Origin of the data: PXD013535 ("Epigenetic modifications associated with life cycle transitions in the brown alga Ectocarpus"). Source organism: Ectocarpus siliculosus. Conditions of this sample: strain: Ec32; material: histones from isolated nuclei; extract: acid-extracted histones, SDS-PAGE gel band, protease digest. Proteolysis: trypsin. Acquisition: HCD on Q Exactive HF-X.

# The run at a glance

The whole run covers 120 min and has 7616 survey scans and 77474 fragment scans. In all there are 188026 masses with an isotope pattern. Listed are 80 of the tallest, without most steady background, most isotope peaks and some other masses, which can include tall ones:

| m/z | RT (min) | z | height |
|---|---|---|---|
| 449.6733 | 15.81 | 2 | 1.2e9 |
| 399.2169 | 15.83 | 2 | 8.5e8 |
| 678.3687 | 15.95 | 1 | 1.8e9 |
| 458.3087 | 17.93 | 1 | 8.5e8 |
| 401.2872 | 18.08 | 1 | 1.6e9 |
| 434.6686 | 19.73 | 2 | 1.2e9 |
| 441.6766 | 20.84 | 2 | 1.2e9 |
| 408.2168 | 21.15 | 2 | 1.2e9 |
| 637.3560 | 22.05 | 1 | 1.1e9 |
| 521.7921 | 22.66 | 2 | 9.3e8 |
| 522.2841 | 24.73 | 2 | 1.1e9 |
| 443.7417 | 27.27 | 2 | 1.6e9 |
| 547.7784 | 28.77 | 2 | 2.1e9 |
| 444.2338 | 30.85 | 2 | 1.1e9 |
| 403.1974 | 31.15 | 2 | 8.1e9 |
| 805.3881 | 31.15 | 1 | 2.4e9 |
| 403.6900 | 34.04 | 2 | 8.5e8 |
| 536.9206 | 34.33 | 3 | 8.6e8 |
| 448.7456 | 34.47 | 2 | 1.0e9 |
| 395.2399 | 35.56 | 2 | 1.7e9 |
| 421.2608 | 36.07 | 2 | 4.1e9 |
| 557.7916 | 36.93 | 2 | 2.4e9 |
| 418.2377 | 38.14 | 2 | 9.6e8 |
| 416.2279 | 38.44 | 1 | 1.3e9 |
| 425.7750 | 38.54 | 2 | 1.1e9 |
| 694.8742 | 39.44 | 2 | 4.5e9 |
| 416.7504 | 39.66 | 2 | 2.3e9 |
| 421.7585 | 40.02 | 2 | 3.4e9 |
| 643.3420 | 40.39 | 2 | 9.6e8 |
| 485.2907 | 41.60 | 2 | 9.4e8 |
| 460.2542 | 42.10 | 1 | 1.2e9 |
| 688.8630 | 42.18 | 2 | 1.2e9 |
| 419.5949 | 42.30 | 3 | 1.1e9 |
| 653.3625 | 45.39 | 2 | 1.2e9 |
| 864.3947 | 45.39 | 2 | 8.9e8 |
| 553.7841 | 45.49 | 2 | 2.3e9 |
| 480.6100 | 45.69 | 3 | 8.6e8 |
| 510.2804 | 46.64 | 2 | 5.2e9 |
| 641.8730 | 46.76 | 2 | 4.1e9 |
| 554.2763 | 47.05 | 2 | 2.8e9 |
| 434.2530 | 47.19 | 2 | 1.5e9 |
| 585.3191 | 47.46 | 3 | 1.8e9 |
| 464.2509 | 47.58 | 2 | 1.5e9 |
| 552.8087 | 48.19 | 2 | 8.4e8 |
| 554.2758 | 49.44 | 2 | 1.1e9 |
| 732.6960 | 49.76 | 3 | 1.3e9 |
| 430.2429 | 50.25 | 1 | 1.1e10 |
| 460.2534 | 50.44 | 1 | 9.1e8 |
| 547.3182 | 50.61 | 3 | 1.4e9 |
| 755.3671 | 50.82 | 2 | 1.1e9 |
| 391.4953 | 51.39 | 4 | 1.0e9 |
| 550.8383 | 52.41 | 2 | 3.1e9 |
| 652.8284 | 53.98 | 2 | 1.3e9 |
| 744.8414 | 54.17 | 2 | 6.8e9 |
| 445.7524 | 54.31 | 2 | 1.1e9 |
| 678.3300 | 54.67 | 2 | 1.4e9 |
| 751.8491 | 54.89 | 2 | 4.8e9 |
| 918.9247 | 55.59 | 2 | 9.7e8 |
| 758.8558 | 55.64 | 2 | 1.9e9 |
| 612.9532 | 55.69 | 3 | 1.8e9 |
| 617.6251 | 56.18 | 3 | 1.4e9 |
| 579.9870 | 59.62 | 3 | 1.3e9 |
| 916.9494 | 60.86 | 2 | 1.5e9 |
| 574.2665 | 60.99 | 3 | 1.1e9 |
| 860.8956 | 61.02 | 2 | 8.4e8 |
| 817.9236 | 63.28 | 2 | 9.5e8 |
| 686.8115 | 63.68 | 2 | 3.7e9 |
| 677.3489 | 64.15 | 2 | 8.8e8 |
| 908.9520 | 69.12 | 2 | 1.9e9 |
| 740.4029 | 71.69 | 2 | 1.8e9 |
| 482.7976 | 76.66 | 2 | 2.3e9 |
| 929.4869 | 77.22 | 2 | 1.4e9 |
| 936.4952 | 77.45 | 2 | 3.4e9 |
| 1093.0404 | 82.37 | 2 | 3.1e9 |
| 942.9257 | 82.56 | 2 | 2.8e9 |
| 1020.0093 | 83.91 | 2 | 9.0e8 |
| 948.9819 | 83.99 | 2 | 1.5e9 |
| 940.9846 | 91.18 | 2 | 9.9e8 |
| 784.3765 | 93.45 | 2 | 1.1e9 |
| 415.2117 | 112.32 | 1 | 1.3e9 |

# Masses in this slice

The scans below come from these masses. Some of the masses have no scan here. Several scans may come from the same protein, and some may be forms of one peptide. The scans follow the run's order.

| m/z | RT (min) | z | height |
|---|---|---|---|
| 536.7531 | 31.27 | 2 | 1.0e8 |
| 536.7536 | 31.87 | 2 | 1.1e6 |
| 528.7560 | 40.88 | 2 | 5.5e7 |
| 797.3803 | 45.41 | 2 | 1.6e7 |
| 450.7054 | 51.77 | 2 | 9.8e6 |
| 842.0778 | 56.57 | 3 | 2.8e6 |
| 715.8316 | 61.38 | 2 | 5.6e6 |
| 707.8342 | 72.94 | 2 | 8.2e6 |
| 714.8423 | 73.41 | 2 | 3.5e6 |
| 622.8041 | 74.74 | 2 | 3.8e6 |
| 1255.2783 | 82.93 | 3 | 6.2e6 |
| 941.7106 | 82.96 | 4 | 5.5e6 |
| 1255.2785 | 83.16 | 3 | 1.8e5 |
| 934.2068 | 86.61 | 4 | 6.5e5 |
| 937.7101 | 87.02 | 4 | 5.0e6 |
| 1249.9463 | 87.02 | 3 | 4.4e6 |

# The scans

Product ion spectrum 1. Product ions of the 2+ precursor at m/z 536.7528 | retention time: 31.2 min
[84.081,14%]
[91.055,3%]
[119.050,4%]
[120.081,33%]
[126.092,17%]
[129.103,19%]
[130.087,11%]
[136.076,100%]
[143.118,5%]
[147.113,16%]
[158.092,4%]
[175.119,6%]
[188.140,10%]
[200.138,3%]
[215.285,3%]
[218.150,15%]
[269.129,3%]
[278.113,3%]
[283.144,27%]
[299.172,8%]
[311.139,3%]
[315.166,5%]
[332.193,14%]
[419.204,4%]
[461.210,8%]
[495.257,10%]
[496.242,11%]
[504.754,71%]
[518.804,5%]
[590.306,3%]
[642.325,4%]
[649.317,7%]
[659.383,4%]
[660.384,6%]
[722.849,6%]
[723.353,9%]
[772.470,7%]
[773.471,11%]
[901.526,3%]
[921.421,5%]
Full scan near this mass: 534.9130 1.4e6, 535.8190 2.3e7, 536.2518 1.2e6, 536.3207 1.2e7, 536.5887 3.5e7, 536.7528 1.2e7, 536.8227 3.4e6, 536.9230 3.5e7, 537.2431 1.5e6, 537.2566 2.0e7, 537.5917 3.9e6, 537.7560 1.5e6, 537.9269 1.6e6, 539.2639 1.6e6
Sequence: RFDANFM(ox)R - 90%
Source protein: Inositol 2-dehydrogenase (Esi_0022_0162, D8LIK6)
Assignments:
[84.081,14%] [?]
[91.055,3%] [?]
[119.050,4%] [?]
[120.081,33%] [Imm-F]
[126.092,17%] [?]
[129.103,19%] [?]
[130.087,11%] [?]
[136.076,100%] [?]
[143.118,5%] [?]
[147.113,16%] [?]
[158.092,4%] [y1-NH3]
[175.119,6%] [y1]
[188.140,10%] [?]
[200.138,3%] [?]
[215.285,3%] [?]
[218.150,15%] [?]
[269.129,3%] [?]
[278.113,3%] [?]
[283.144,27%] [?]
[299.172,8%] [?]
[311.139,3%] [?]
[315.166,5%] [?]
[332.193,14%] [?]
[419.204,4%] [b3]
[461.210,8%] [?]
[495.257,10%] [?]
[496.242,11%] [?]
[504.754,71%] [prec-CH4SO^2]
[518.804,5%] [?]
[590.306,3%] [y5-CH4SO]
[642.325,4%] [?]
[649.317,7%] [?]
[659.383,4%] [?]
[660.384,6%] [?]
[722.849,6%] [?]
[723.353,9%] [?]
[772.470,7%] [?]
[773.471,11%] [?]
[901.526,3%] [?]
[921.421,5%] [?]

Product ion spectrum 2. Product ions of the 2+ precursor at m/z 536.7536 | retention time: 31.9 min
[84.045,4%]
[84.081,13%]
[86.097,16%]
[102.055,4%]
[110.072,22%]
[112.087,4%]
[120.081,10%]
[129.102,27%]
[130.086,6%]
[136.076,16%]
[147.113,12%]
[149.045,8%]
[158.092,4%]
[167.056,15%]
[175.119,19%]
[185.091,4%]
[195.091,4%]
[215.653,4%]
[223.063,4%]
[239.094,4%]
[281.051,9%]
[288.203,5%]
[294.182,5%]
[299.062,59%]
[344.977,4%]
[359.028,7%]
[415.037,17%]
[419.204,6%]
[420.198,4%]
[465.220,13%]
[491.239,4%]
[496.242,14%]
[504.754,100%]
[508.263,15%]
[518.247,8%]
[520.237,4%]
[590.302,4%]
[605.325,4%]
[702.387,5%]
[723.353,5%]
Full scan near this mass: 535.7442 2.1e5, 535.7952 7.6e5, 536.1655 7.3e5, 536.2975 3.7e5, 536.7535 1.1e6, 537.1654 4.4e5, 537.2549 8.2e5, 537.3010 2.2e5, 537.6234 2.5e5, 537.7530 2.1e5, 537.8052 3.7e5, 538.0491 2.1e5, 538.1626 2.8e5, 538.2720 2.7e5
Sequence: RFDANFM(ox)R - 90%
Source protein: Inositol 2-dehydrogenase (Esi_0022_0162, D8LIK6)
Assignments:
[84.045,4%] [?]
[84.081,13%] [?]
[86.097,16%] [?]
[102.055,4%] [?]
[110.072,22%] [?]
[112.087,4%] [Imm-R-NH3]
[120.081,10%] [Imm-F]
[129.102,27%] [?]
[130.086,6%] [?]
[136.076,16%] [?]
[147.113,12%] [?]
[149.045,8%] [?]
[158.092,4%] [y1-NH3]
[167.056,15%] [?]
[175.119,19%] [y1]
[185.091,4%] [?]
[195.091,4%] [?]
[215.653,4%] [?]
[223.063,4%] [?]
[239.094,4%] [?]
[281.051,9%] [?]
[288.203,5%] [?]
[294.182,5%] [?]
[299.062,59%] [?]
[344.977,4%] [?]
[359.028,7%] [?]
[415.037,17%] [?]
[419.204,6%] [b3]
[420.198,4%] [?]
[465.220,13%] [?]
[491.239,4%] [?]
[496.242,14%] [?]
[504.754,100%] [prec-CH4SO^2]
[508.263,15%] [?]
[518.247,8%] [?]
[520.237,4%] [?]
[590.302,4%] [y5-CH4SO]
[605.325,4%] [?]
[702.387,5%] [?]
[723.353,5%] [?]

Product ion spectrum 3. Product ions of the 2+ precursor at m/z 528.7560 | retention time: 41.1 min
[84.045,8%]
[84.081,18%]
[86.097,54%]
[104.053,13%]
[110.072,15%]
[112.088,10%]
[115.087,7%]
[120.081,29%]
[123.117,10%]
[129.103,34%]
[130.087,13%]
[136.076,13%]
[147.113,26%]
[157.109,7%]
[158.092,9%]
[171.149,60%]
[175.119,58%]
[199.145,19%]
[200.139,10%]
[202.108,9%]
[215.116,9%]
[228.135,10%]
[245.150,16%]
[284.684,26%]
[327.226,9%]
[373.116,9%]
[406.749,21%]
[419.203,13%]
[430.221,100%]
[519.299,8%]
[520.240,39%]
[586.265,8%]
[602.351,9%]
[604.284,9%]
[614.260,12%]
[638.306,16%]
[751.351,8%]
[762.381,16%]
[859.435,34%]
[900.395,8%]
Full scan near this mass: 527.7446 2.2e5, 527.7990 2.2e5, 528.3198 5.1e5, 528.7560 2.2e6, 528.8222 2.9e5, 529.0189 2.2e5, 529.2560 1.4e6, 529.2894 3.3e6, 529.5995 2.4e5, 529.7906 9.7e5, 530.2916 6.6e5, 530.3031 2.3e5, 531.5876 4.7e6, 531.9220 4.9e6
Sequence: RFDANFMR - 99%
Source protein: Inositol 2-dehydrogenase (Esi_0022_0162, D8LIK6)
Assignments:
[84.045,8%] [?]
[84.081,18%] [?]
[86.097,54%] [?]
[104.053,13%] [Imm-M]
[110.072,15%] [?]
[112.088,10%] [Imm-R-NH3]
[115.087,7%] [?]
[120.081,29%] [Imm-F]
[123.117,10%] [?]
[129.103,34%] [?]
[130.087,13%] [?]
[136.076,13%] [?]
[147.113,26%] [?]
[157.109,7%] [y1-H2O]
[158.092,9%] [y1-NH3]
[171.149,60%] [?]
[175.119,58%] [y1]
[199.145,19%] [?]
[200.139,10%] [?]
[202.108,9%] [?]
[215.116,9%] [?]
[228.135,10%] [?]
[245.150,16%] [?]
[284.684,26%] [?]
[327.226,9%] [?]
[373.116,9%] [?]
[406.749,21%] [?]
[419.203,13%] [b3]
[430.221,100%] [?]
[519.299,8%] [?]
[520.240,39%] [prec-NH3^2]
[586.265,8%] [?]
[602.351,9%] [?]
[604.284,9%] [b5]
[614.260,12%] [?]
[638.306,16%] [y5]
[751.351,8%] [b6]
[762.381,16%] [?]
[859.435,34%] [?]
[900.395,8%] [y7]

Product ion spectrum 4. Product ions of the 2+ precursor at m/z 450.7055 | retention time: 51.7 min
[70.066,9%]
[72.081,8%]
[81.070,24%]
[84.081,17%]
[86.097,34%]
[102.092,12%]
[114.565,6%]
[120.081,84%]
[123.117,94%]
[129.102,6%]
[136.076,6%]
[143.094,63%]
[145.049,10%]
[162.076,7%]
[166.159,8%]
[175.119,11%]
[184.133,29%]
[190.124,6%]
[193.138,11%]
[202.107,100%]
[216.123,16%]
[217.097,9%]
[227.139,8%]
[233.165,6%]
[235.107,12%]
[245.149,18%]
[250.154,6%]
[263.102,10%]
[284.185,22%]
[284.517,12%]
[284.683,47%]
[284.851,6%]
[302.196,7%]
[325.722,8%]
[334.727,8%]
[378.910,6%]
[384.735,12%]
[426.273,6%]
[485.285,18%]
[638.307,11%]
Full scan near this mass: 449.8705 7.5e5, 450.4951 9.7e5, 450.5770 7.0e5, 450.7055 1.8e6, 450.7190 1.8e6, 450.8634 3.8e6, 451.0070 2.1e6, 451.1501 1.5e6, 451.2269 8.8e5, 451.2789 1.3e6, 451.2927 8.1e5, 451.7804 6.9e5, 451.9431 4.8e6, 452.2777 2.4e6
Against scan 3, this peptide measures about 156.10 Da lighter. Recurring here: scan 3's y1 and y5. Shifted by that mass: that scan's b3 to 263.10 (b2 here).
Sequence: FDANFMR - 75%
Source protein: Inositol 2-dehydrogenase (Esi_0022_0162, D8LIK6), if the peptide is right
Assignments:
[70.066,9%] [?]
[72.081,8%] [?]
[81.070,24%] [?]
[84.081,17%] [?]
[86.097,34%] [?]
[102.092,12%] [?]
[114.565,6%] [?]
[120.081,84%] [Imm-F]
[123.117,94%] [?]
[129.102,6%] [?]
[136.076,6%] [?]
[143.094,63%] [?]
[145.049,10%] [?]
[162.076,7%] [?]
[166.159,8%] [?]
[175.119,11%] [y1]
[184.133,29%] [?]
[190.124,6%] [?]
[193.138,11%] [?]
[202.107,100%] [?]
[216.123,16%] [?]
[217.097,9%] [?]
[227.139,8%] [?]
[233.165,6%] [?]
[235.107,12%] [a2]
[245.149,18%] [?]
[250.154,6%] [?]
[263.102,10%] [b2]
[284.185,22%] [?]
[284.517,12%] [?]
[284.683,47%] [?]
[284.851,6%] [?]
[302.196,7%] [?]
[325.722,8%] [?]
[334.727,8%] [?]
[378.910,6%] [?]
[384.735,12%] [?]
[426.273,6%] [?]
[485.285,18%] [?]
[638.307,11%] [y5]

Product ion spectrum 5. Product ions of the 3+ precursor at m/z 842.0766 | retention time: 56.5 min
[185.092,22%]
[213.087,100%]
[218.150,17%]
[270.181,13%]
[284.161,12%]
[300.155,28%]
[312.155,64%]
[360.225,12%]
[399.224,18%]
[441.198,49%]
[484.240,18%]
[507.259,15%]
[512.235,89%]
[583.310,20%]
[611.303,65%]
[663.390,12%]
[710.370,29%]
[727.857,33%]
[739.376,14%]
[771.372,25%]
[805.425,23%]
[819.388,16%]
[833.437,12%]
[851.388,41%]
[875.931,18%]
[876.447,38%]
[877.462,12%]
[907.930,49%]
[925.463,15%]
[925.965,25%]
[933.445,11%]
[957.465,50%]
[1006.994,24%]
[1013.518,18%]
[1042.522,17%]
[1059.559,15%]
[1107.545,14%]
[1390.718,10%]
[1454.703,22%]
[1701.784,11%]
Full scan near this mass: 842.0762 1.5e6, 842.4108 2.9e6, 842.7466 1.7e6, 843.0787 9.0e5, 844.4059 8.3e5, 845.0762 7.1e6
Sequence: PDVEAVVIC(cam)SPTDQHAGQIM(ox)AAAK - 99%
Source protein: Inositol 2-dehydrogenase (Esi_0022_0162, D8LIK6)
Assignments:
[185.092,22%] [a2]
[213.087,100%] [b2]
[218.150,17%] [y2]
[270.181,13%] [int(AVV)]
[284.161,12%] [a3]
[300.155,28%] [int(VEA)]
[312.155,64%] [b3]
[360.225,12%] [y4]
[399.224,18%] [int(VEAV)]
[441.198,49%] [b4]
[484.240,18%] [a5]
[507.259,15%] [y5]
[512.235,89%] [b5]
[583.310,20%] [a6]
[611.303,65%] [b6]
[663.390,12%] [?]
[710.370,29%] [b7]
[727.857,33%] [y14^2]
[739.376,14%] [y15-CH4SO^2]
[771.372,25%] [y15^2]
[805.425,23%] [y8]
[819.388,16%] [y16-CH4SO^2]
[833.437,12%] [?]
[851.388,41%] [y16^2]
[875.931,18%] [y17-CH4SO^2]
[876.447,38%] [?]
[877.462,12%] [?]
[907.930,49%] [y17^2]
[925.463,15%] [y18-CH4SO^2]
[925.965,25%] [y18-CH4SO^2 isotope]
[933.445,11%] [?]
[957.465,50%] [y18^2]
[1006.994,24%] [y19^2]
[1013.518,18%] [y10]
[1042.522,17%] [y20^2]
[1059.559,15%] [?]
[1107.545,14%] [?]
[1390.718,10%] [?]
[1454.703,22%] [y14]
[1701.784,11%] [?]

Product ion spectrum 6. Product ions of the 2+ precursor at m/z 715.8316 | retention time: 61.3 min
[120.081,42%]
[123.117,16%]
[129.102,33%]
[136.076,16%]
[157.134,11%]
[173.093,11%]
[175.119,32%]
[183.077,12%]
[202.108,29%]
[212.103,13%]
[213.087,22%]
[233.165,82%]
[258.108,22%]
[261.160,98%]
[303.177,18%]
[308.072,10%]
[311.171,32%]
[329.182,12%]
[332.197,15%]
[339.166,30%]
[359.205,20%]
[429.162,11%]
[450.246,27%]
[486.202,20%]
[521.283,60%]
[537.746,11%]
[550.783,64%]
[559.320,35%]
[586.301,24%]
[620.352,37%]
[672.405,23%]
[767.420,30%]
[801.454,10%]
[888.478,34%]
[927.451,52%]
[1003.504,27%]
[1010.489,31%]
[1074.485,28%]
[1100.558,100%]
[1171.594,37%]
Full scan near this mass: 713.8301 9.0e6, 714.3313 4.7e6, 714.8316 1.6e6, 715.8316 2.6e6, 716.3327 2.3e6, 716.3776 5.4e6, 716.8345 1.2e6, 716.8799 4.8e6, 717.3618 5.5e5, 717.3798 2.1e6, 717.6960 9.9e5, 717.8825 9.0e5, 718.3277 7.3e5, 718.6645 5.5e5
Sequence: EAGVM(ox)C(cam)FVAFQR - 99%
Source protein: Inositol 2-dehydrogenase (Esi_0022_0162, D8LIK6)
Assignments:
[120.081,42%] [Imm-F]
[123.117,16%] [?]
[129.102,33%] [?]
[136.076,16%] [?]
[157.134,11%] [?]
[173.093,11%] [a2]
[175.119,32%] [y1]
[183.077,12%] [b2-H2O]
[202.108,29%] [?]
[212.103,13%] [?]
[213.087,22%] [?]
[233.165,82%] [?]
[258.108,22%] [b3]
[261.160,98%] [?]
[303.177,18%] [y2]
[308.072,10%] [?]
[311.171,32%] [?]
[329.182,12%] [?]
[332.197,15%] [?]
[339.166,30%] [b4-H2O]
[359.205,20%] [?]
[429.162,11%] [?]
[450.246,27%] [y3]
[486.202,20%] [b5-H2O]
[521.283,60%] [y4]
[537.746,11%] [y8^2]
[550.783,64%] [?]
[559.320,35%] [?]
[586.301,24%] [?]
[620.352,37%] [y5]
[672.405,23%] [?]
[767.420,30%] [y6]
[801.454,10%] [?]
[888.478,34%] [?]
[927.451,52%] [y7]
[1003.504,27%] [?]
[1010.489,31%] [y8-CH4SO]
[1074.485,28%] [y8]
[1100.558,100%] [?]
[1171.594,37%] [?]
Apparently also in the isolation window: FLAPDSEITVSPR (2+, m/z 716.38): 261.16 b2, 332.20 b3, 359.21 y3, 559.32 y5, 672.41 y6, 888.48 y8, 1003.50 y9, 1100.56 y10, 1171.59 y11

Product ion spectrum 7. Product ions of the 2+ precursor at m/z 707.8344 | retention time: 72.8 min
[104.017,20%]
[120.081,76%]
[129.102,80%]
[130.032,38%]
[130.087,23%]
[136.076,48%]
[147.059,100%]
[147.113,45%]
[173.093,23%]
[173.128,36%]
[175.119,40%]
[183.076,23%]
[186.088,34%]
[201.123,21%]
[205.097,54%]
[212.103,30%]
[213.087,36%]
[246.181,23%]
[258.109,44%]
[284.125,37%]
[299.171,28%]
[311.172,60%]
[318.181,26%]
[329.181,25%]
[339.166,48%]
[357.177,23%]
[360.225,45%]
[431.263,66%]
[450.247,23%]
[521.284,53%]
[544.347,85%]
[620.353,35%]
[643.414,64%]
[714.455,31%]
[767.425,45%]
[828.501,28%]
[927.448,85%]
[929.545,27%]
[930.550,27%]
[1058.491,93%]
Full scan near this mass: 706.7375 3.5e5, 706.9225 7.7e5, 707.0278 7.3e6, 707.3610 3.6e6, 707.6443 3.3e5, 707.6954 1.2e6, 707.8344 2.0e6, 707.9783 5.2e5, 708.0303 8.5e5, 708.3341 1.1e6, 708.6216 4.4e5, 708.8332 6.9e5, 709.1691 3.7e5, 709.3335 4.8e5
Relative to scan 6, the neutral mass is about 15.99 Da lighter. Shared peaks include that scan's b3, y1, y3, y4, y5, y6 and y7. Moved by the same mass: scan 6's y8 to 1058.49.
Sequence: EAGVMC(cam)FVAFQR - 99%
Source protein: Inositol 2-dehydrogenase (Esi_0022_0162, D8LIK6)
Assignments:
[104.017,20%] [?]
[120.081,76%] [Imm-F]
[129.102,80%] [?]
[130.032,38%] [?]
[130.087,23%] [?]
[136.076,48%] [?]
[147.059,100%] [?]
[147.113,45%] [?]
[173.093,23%] [a2]
[173.128,36%] [?]
[175.119,40%] [y1]
[183.076,23%] [b2-H2O]
[186.088,34%] [?]
[201.123,21%] [?]
[205.097,54%] [?]
[212.103,30%] [?]
[213.087,36%] [?]
[246.181,23%] [?]
[258.109,44%] [b3]
[284.125,37%] [?]
[299.171,28%] [?]
[311.172,60%] [?]
[318.181,26%] [int(FVA)]
[329.181,25%] [a4]
[339.166,48%] [b4-H2O]
[357.177,23%] [b4]
[360.225,45%] [?]
[431.263,66%] [?]
[450.247,23%] [y3]
[521.284,53%] [y4]
[544.347,85%] [?]
[620.353,35%] [y5]
[643.414,64%] [?]
[714.455,31%] [?]
[767.425,45%] [y6]
[828.501,28%] [?]
[927.448,85%] [y7]
[929.545,27%] [?]
[930.550,27%] [?]
[1058.491,93%] [y8]

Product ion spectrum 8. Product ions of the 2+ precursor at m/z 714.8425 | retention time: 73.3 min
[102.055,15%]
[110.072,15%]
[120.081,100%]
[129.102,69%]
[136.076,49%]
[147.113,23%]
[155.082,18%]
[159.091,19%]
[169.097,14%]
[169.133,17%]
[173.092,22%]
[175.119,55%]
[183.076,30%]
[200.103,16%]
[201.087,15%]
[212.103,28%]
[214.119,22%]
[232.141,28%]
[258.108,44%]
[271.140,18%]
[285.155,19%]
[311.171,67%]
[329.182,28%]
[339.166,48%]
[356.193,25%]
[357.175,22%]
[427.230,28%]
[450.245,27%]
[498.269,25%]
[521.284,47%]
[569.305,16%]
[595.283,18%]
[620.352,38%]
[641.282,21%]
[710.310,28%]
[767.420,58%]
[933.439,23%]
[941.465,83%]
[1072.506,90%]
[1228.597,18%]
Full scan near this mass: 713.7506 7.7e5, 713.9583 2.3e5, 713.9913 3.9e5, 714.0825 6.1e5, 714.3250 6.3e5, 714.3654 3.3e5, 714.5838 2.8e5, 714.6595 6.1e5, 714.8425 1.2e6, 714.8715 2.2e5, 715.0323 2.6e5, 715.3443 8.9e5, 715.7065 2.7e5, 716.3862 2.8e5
Relative to scan 7, the neutral mass is about 14.02 Da heavier. The peaks in common include scan 7's b3, b4, y1, y3, y4, y5 and y6. Moved by the same mass: that scan's y7 to 941.47, y8 to 1072.51.
Sequence: EAGVMC(pam)FVAFQR - 90%
Source protein: Inositol 2-dehydrogenase (Esi_0022_0162, D8LIK6)
Assignments:
[102.055,15%] [a1]
[110.072,15%] [?]
[120.081,100%] [Imm-F]
[129.102,69%] [?]
[136.076,49%] [?]
[147.113,23%] [?]
[155.082,18%] [?]
[159.091,19%] [?]
[169.097,14%] [?]
[169.133,17%] [?]
[173.092,22%] [a2]
[175.119,55%] [y1]
[183.076,30%] [b2-H2O]
[200.103,16%] [?]
[201.087,15%] [b2]
[212.103,28%] [?]
[214.119,22%] [?]
[232.141,28%] [?]
[258.108,44%] [b3]
[271.140,18%] [?]
[285.155,19%] [?]
[311.171,67%] [?]
[329.182,28%] [a4]
[339.166,48%] [b4-H2O]
[356.193,25%] [?]
[357.175,22%] [b4]
[427.230,28%] [?]
[450.245,27%] [y3]
[498.269,25%] [?]
[521.284,47%] [y4]
[569.305,16%] [?]
[595.283,18%] [?]
[620.352,38%] [y5]
[641.282,21%] [?]
[710.310,28%] [?]
[767.420,58%] [y6]
[933.439,23%] [?]
[941.465,83%] [y7]
[1072.506,90%] [y8]
[1228.597,18%] [y10]

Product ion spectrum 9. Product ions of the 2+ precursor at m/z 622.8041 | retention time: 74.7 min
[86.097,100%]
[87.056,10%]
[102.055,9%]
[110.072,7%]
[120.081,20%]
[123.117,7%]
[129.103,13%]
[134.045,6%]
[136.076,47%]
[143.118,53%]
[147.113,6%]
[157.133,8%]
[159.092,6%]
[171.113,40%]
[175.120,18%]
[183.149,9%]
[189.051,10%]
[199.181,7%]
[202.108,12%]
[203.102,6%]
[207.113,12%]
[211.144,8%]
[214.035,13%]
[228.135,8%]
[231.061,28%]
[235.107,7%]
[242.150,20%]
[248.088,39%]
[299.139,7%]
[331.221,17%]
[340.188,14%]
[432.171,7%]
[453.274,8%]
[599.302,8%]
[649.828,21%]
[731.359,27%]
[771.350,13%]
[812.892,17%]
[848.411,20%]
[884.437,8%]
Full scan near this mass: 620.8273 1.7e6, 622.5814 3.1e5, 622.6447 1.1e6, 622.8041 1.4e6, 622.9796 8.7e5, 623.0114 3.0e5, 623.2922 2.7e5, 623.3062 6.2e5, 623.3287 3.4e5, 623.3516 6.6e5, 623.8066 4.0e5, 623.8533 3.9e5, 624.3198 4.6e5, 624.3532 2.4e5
Sequence: TTNDPIELIND - 99%
Source protein: Inositol 2-dehydrogenase (Esi_0022_0162, D8LIK6)
Assignments:
[86.097,100%] [Imm-L/I]
[87.056,10%] [Imm-N]
[102.055,9%] [Imm-E]
[110.072,7%] [?]
[120.081,20%] [?]
[123.117,7%] [?]
[129.103,13%] [?]
[134.045,6%] [y1]
[136.076,47%] [?]
[143.118,53%] [?]
[147.113,6%] [?]
[157.133,8%] [?]
[159.092,6%] [?]
[171.113,40%] [?]
[175.120,18%] [?]
[183.149,9%] [?]
[189.051,10%] [?]
[199.181,7%] [?]
[202.108,12%] [?]
[203.102,6%] [b2]
[207.113,12%] [?]
[211.144,8%] [?]
[214.035,13%] [?]
[228.135,8%] [?]
[231.061,28%] [y2-NH3]
[235.107,7%] [?]
[242.150,20%] [?]
[248.088,39%] [y2]
[299.139,7%] [b3-H2O]
[331.221,17%] [?]
[340.188,14%] [int(PIE)]
[432.171,7%] [b4]
[453.274,8%] [int(PIEL)]
[599.302,8%] [?]
[649.828,21%] [?]
[731.359,27%] [?]
[771.350,13%] [b7]
[812.892,17%] [?]
[848.411,20%] [?]
[884.437,8%] [b8]

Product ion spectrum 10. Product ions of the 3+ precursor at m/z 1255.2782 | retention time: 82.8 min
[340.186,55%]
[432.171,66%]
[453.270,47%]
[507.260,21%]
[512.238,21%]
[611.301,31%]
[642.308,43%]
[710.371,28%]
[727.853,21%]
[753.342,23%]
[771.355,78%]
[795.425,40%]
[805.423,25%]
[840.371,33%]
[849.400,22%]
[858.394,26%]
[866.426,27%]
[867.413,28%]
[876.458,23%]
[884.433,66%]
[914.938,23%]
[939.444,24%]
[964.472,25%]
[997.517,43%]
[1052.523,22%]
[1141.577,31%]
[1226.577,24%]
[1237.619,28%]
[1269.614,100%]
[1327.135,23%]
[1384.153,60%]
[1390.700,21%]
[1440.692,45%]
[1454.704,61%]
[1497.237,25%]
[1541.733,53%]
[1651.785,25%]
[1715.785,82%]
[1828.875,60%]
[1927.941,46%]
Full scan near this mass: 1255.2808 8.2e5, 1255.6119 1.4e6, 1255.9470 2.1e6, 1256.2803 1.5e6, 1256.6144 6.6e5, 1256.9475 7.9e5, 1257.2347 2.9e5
Sequence: TTNDPIELINDPDVEAVVIC(pam)SPTDQHAGQIM(ox)AAAK - 40%
Source protein: Inositol 2-dehydrogenase (Esi_0022_0162, D8LIK6), if the peptide is right
Assignments:
[340.186,55%] [int(PIE)]
[432.171,66%] [b4]
[453.270,47%] [int(PIEL)]
[507.260,21%] [y5]
[512.238,21%] [int(PDVEA)]
[611.301,31%] [int(PDVEAV)]
[642.308,43%] [b6]
[710.371,28%] [?]
[727.853,21%] [y14^2]
[753.342,23%] [b7-H2O]
[771.355,78%] [b7]
[795.425,40%] [?]
[805.423,25%] [y8]
[840.371,33%] [?]
[849.400,22%] [?]
[858.394,26%] [y16^2]
[866.426,27%] [b8-H2O]
[867.413,28%] [b8-NH3]
[876.458,23%] [y9]
[884.433,66%] [b8]
[914.938,23%] [y17^2]
[939.444,24%] [?]
[964.472,25%] [y18^2]
[997.517,43%] [b9]
[1052.523,22%] [?]
[1141.577,31%] [y11]
[1226.577,24%] [b11]
[1237.619,28%] [y24-CH4SO^2]
[1269.614,100%] [y24^2]
[1327.135,23%] [y25^2]
[1384.153,60%] [y26^2]
[1390.700,21%] [y14-CH4SO]
[1440.692,45%] [y27^2]
[1454.704,61%] [y14]
[1497.237,25%] [y28^2]
[1541.733,53%] [y15]
[1651.785,25%] [y16-CH4SO]
[1715.785,82%] [y16]
[1828.875,60%] [y17]
[1927.941,46%] [y18]

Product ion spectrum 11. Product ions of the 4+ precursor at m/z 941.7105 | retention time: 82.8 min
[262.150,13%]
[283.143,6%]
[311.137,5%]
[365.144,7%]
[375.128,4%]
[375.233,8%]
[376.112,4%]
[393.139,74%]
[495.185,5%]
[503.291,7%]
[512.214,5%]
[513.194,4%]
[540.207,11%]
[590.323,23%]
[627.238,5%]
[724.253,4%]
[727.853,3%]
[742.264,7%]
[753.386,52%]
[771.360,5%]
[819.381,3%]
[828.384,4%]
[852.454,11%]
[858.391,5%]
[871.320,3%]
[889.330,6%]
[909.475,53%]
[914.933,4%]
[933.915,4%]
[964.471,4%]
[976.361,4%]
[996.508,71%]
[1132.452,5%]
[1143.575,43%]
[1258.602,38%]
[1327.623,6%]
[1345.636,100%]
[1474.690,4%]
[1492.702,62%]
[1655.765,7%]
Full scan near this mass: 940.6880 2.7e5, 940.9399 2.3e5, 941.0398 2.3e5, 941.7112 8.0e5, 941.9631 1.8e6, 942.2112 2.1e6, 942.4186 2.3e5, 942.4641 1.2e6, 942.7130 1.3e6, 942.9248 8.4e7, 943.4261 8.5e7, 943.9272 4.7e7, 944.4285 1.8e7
Sequence: TTNDPIELINDPDVEAVVIC(pam)SPTDQHAGQIM(ox)AAAK - 30%
Source protein: Inositol 2-dehydrogenase (Esi_0022_0162, D8LIK6), if the peptide is right
Assignments:
[262.150,13%] [?]
[283.143,6%] [?]
[311.137,5%] [?]
[365.144,7%] [?]
[375.128,4%] [?]
[375.233,8%] [?]
[376.112,4%] [?]
[393.139,74%] [?]
[495.185,5%] [?]
[503.291,7%] [?]
[512.214,5%] [?]
[513.194,4%] [?]
[540.207,11%] [?]
[590.323,23%] [?]
[627.238,5%] [?]
[724.253,4%] [?]
[727.853,3%] [y14^2]
[742.264,7%] [?]
[753.386,52%] [?]
[771.360,5%] [?]
[819.381,3%] [?]
[828.384,4%] [?]
[852.454,11%] [?]
[858.391,5%] [y16^2]
[871.320,3%] [?]
[889.330,6%] [?]
[909.475,53%] [?]
[914.933,4%] [y17^2]
[933.915,4%] [?]
[964.471,4%] [y18^2]
[976.361,4%] [?]
[996.508,71%] [?]
[1132.452,5%] [?]
[1143.575,43%] [?]
[1258.602,38%] [?]
[1327.623,6%] [?]
[1345.636,100%] [?]
[1474.690,4%] [?]
[1492.702,62%] [?]
[1655.765,7%] [?]

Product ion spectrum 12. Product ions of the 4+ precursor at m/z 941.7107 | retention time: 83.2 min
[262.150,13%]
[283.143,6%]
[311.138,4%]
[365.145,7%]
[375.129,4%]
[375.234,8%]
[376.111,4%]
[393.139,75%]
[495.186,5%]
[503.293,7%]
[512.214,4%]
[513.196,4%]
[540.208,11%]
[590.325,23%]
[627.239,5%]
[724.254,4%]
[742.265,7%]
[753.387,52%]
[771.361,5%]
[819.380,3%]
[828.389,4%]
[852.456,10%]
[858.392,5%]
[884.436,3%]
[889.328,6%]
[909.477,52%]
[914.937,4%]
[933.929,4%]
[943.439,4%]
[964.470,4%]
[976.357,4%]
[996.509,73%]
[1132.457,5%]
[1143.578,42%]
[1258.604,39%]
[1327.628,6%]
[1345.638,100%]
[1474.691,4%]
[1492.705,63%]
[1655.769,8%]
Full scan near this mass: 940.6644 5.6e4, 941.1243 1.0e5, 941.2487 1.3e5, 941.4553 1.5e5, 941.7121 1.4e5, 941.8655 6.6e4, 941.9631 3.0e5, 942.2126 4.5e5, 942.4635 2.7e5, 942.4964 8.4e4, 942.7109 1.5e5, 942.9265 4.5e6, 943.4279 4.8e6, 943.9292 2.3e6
Sequence: no confident match

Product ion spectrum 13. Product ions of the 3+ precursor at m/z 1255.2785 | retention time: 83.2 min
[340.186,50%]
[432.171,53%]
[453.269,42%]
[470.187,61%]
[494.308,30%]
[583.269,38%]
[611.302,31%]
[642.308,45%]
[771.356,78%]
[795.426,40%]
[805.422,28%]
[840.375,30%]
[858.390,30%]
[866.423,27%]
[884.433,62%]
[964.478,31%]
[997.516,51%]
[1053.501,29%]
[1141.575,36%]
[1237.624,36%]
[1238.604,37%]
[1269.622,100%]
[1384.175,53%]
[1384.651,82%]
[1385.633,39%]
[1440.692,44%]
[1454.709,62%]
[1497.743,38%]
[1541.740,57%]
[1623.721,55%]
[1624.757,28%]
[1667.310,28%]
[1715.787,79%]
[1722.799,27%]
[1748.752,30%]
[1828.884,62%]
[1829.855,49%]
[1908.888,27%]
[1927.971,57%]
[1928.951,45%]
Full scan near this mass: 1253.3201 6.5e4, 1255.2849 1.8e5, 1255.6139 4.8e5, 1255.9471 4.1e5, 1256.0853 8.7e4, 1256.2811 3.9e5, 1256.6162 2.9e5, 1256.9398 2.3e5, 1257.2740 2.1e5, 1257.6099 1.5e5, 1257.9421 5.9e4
Sequence: TTNDPIELINDPDVEAVVIC(pam)SPTDQHAGQIM(ox)AAAK - 40%
Source protein: Inositol 2-dehydrogenase (Esi_0022_0162, D8LIK6), if the peptide is right
Assignments:
[340.186,50%] [int(PIE)]
[432.171,53%] [b4]
[453.269,42%] [int(PIEL)]
[470.187,61%] [?]
[494.308,30%] [?]
[583.269,38%] [?]
[611.302,31%] [int(PDVEAV)]
[642.308,45%] [b6]
[771.356,78%] [b7]
[795.426,40%] [?]
[805.422,28%] [y8]
[840.375,30%] [?]
[858.390,30%] [y16^2]
[866.423,27%] [b8-H2O]
[884.433,62%] [b8]
[964.478,31%] [y18^2]
[997.516,51%] [b9]
[1053.501,29%] [?]
[1141.575,36%] [y11]
[1237.624,36%] [y24-CH4SO^2]
[1238.604,37%] [y12-H2O]
[1269.622,100%] [y24^2]
[1384.175,53%] [y26^2]
[1384.651,82%] [?]
[1385.633,39%] [?]
[1440.692,44%] [y27^2]
[1454.709,62%] [y14]
[1497.743,38%] [?]
[1541.740,57%] [y15]
[1623.721,55%] [?]
[1624.757,28%] [?]
[1667.310,28%] [?]
[1715.787,79%] [y16]
[1722.799,27%] [?]
[1748.752,30%] [?]
[1828.884,62%] [y17]
[1829.855,49%] [?]
[1908.888,27%] [?]
[1927.971,57%] [y18]
[1928.951,45%] [?]

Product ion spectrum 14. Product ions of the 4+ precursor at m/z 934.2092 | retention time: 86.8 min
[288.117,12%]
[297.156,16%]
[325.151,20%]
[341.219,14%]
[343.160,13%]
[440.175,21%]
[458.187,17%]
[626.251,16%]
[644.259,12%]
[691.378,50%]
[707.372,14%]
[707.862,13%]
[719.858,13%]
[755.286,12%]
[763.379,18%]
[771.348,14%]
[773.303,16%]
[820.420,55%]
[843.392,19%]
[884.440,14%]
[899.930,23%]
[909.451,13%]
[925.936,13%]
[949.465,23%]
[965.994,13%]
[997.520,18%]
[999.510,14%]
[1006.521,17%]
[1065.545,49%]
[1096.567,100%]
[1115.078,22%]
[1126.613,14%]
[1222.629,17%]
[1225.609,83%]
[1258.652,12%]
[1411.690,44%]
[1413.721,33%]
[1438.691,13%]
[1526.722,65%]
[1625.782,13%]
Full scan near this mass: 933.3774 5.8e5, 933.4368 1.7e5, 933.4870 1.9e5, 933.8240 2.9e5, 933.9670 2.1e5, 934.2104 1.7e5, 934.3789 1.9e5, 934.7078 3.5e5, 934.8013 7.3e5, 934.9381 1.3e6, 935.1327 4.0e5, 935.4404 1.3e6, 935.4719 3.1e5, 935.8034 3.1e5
Sequence: TTNDPIELINDPDVEAVVIC(cam)SPTDQHAGQIMAAAK - 90%
Source protein: Inositol 2-dehydrogenase (Esi_0022_0162, D8LIK6)
Assignments:
[288.117,12%] [?]
[297.156,16%] [?]
[325.151,20%] [?]
[341.219,14%] [?]
[343.160,13%] [?]
[440.175,21%] [?]
[458.187,17%] [?]
[626.251,16%] [?]
[644.259,12%] [?]
[691.378,50%] [?]
[707.372,14%] [?]
[707.862,13%] [?]
[719.858,13%] [y14^2]
[755.286,12%] [?]
[763.379,18%] [y15^2]
[771.348,14%] [b7]
[773.303,16%] [?]
[820.420,55%] [?]
[843.392,19%] [y16^2]
[884.440,14%] [b8]
[899.930,23%] [y17^2]
[909.451,13%] [?]
[925.936,13%] [?]
[949.465,23%] [y18^2]
[965.994,13%] [?]
[997.520,18%] [b9]
[999.510,14%] [?]
[1006.521,17%] [?]
[1065.545,49%] [?]
[1096.567,100%] [?]
[1115.078,22%] [?]
[1126.613,14%] [?]
[1222.629,17%] [?]
[1225.609,83%] [?]
[1258.652,12%] [?]
[1411.690,44%] [?]
[1413.721,33%] [?]
[1438.691,13%] [b13]
[1526.722,65%] [?]
[1625.782,13%] [?]

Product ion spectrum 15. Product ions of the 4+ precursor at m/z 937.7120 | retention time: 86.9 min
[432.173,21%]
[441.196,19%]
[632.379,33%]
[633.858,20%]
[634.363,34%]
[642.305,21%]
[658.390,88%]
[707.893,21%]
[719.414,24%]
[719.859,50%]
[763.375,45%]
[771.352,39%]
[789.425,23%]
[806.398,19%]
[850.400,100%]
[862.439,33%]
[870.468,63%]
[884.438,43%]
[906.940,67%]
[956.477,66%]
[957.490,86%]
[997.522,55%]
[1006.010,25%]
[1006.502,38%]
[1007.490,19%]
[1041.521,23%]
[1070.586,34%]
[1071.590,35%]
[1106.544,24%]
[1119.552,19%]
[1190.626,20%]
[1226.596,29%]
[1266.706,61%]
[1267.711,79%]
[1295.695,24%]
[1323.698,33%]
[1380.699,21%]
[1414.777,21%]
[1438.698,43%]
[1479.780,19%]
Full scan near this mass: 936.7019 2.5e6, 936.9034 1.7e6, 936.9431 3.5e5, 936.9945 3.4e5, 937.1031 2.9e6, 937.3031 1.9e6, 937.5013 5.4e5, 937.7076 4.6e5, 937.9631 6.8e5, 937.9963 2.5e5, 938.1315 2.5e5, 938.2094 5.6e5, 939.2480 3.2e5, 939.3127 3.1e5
Sequence: TTNDPIELINDPDVEAVVIC(pam)SPTDQHAGQIMAAAK - 40%
Source protein: Inositol 2-dehydrogenase (Esi_0022_0162, D8LIK6), if the peptide is right
Assignments:
[432.173,21%] [b4]
[441.196,19%] [int(PDVE)]
[632.379,33%] [?]
[633.858,20%] [?]
[634.363,34%] [?]
[642.305,21%] [b6]
[658.390,88%] [?]
[707.893,21%] [?]
[719.414,24%] [?]
[719.859,50%] [y14^2]
[763.375,45%] [y15^2]
[771.352,39%] [b7]
[789.425,23%] [y8]
[806.398,19%] [?]
[850.400,100%] [y16^2]
[862.439,33%] [?]
[870.468,63%] [?]
[884.438,43%] [b8]
[906.940,67%] [y17^2]
[956.477,66%] [y18^2]
[957.490,86%] [?]
[997.522,55%] [b9]
[1006.010,25%] [y19^2]
[1006.502,38%] [?]
[1007.490,19%] [?]
[1041.521,23%] [y20^2]
[1070.586,34%] [?]
[1071.590,35%] [?]
[1106.544,24%] [?]
[1119.552,19%] [?]
[1190.626,20%] [?]
[1226.596,29%] [b11]
[1266.706,61%] [?]
[1267.711,79%] [?]
[1295.695,24%] [?]
[1323.698,33%] [?]
[1380.699,21%] [?]
[1414.777,21%] [?]
[1438.698,43%] [?]
[1479.780,19%] [?]

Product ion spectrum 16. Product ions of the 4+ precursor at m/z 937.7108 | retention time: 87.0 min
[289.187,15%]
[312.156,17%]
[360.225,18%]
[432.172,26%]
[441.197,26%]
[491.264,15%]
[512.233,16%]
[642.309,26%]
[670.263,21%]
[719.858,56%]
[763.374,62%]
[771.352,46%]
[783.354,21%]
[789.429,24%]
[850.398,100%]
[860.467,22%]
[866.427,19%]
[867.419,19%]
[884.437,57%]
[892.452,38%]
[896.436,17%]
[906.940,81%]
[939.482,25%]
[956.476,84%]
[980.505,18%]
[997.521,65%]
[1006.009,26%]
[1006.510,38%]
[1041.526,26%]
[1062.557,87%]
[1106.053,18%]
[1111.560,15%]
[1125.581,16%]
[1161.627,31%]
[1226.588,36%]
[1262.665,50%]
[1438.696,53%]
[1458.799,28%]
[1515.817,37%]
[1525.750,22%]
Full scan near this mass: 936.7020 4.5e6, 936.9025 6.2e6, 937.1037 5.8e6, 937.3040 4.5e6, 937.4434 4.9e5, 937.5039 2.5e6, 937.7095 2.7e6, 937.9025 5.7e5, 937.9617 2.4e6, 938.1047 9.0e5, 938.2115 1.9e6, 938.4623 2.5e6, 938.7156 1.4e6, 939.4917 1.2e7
Relative to scan 14, the neutral mass is about 14.01 Da heavier. The peaks in common include that scan's b7, b8, b9, y14^2 and y15^2. Moved by the same mass, divided by the ion's charge: scan 14's y16^2 to 850.40, y17^2 to 906.94, y18^2 to 956.48.
Sequence: TTNDPIELINDPDVEAVVIC(pam)SPTDQHAGQIMAAAK - 90%
Source protein: Inositol 2-dehydrogenase (Esi_0022_0162, D8LIK6)
Assignments:
[289.187,15%] [y3]
[312.156,17%] [int(PDV)]
[360.225,18%] [y4]
[432.172,26%] [b4]
[441.197,26%] [int(PDVE)]
[491.264,15%] [y5]
[512.233,16%] [int(PDVEA)]
[642.309,26%] [b6]
[670.263,21%] [?]
[719.858,56%] [y14^2]
[763.374,62%] [y15^2]
[771.352,46%] [b7]
[783.354,21%] [?]
[789.429,24%] [y8]
[850.398,100%] [y16^2]
[860.467,22%] [y9]
[866.427,19%] [b8-H2O]
[867.419,19%] [?]
[884.437,57%] [b8]
[892.452,38%] [?]
[896.436,17%] [?]
[906.940,81%] [y17^2]
[939.482,25%] [?]
[956.476,84%] [y18^2]
[980.505,18%] [?]
[997.521,65%] [b9]
[1006.009,26%] [y19^2]
[1006.510,38%] [y19^2 isotope]
[1041.526,26%] [y20^2]
[1062.557,87%] [?]
[1106.053,18%] [y21^2]
[1111.560,15%] [b10]
[1125.581,16%] [y11]
[1161.627,31%] [?]
[1226.588,36%] [b11]
[1262.665,50%] [?]
[1438.696,53%] [?]
[1458.799,28%] [?]
[1515.817,37%] [?]
[1525.750,22%] [y15]

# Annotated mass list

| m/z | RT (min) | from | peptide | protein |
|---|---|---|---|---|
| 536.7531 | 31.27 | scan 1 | RFDANFM(ox)R | Inositol 2-dehydrogenase (D8LIK6) |
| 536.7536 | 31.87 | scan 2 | RFDANFM(ox)R | Inositol 2-dehydrogenase (D8LIK6) |
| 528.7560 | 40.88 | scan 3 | RFDANFMR | Inositol 2-dehydrogenase (D8LIK6) |
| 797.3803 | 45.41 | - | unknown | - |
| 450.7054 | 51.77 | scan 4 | FDANFMR (uncertain) | Inositol 2-dehydrogenase (D8LIK6), if the peptide is right |
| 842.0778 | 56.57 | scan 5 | PDVEAVVIC(cam)SPTDQHAGQIM(ox)AAAK | Inositol 2-dehydrogenase (D8LIK6) |
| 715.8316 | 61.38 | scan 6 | EAGVM(ox)C(cam)FVAFQR | Inositol 2-dehydrogenase (D8LIK6) |
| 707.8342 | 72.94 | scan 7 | EAGVMC(cam)FVAFQR | Inositol 2-dehydrogenase (D8LIK6) |
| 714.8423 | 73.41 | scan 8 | EAGVMC(pam)FVAFQR | Inositol 2-dehydrogenase (D8LIK6) |
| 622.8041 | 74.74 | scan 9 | TTNDPIELIND | Inositol 2-dehydrogenase (D8LIK6) |
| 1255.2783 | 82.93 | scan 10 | TTNDPIELINDPDVEAVVIC(pam)SPTDQHAGQIM(ox)AAAK (only a guess) | Inositol 2-dehydrogenase (D8LIK6), if the peptide is right |
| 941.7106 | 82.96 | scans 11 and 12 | TTNDPIELINDPDVEAVVIC(pam)SPTDQHAGQIM(ox)AAAK (only a guess) | Inositol 2-dehydrogenase (D8LIK6), if the peptide is right |
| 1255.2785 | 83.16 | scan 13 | TTNDPIELINDPDVEAVVIC(pam)SPTDQHAGQIM(ox)AAAK (only a guess) | Inositol 2-dehydrogenase (D8LIK6), if the peptide is right |
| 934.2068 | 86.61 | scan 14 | TTNDPIELINDPDVEAVVIC(cam)SPTDQHAGQIMAAAK | Inositol 2-dehydrogenase (D8LIK6) |
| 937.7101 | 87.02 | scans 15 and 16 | TTNDPIELINDPDVEAVVIC(pam)SPTDQHAGQIMAAAK | Inositol 2-dehydrogenase (D8LIK6) |
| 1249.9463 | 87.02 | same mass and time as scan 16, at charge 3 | TTNDPIELINDPDVEAVVIC(pam)SPTDQHAGQIMAAAK | Inositol 2-dehydrogenase (D8LIK6) |

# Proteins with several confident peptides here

- Scans 1, 2, 3, 5, 6, 7, 8, 9, 14 and 16: 5 peptides of Inositol 2-dehydrogenase (Esi_0022_0162, D8LIK6). These scans cover residues 54-88 and 115-134 of its 337 residues. Scans 4, 10, 11, 13 and 15 may belong here too.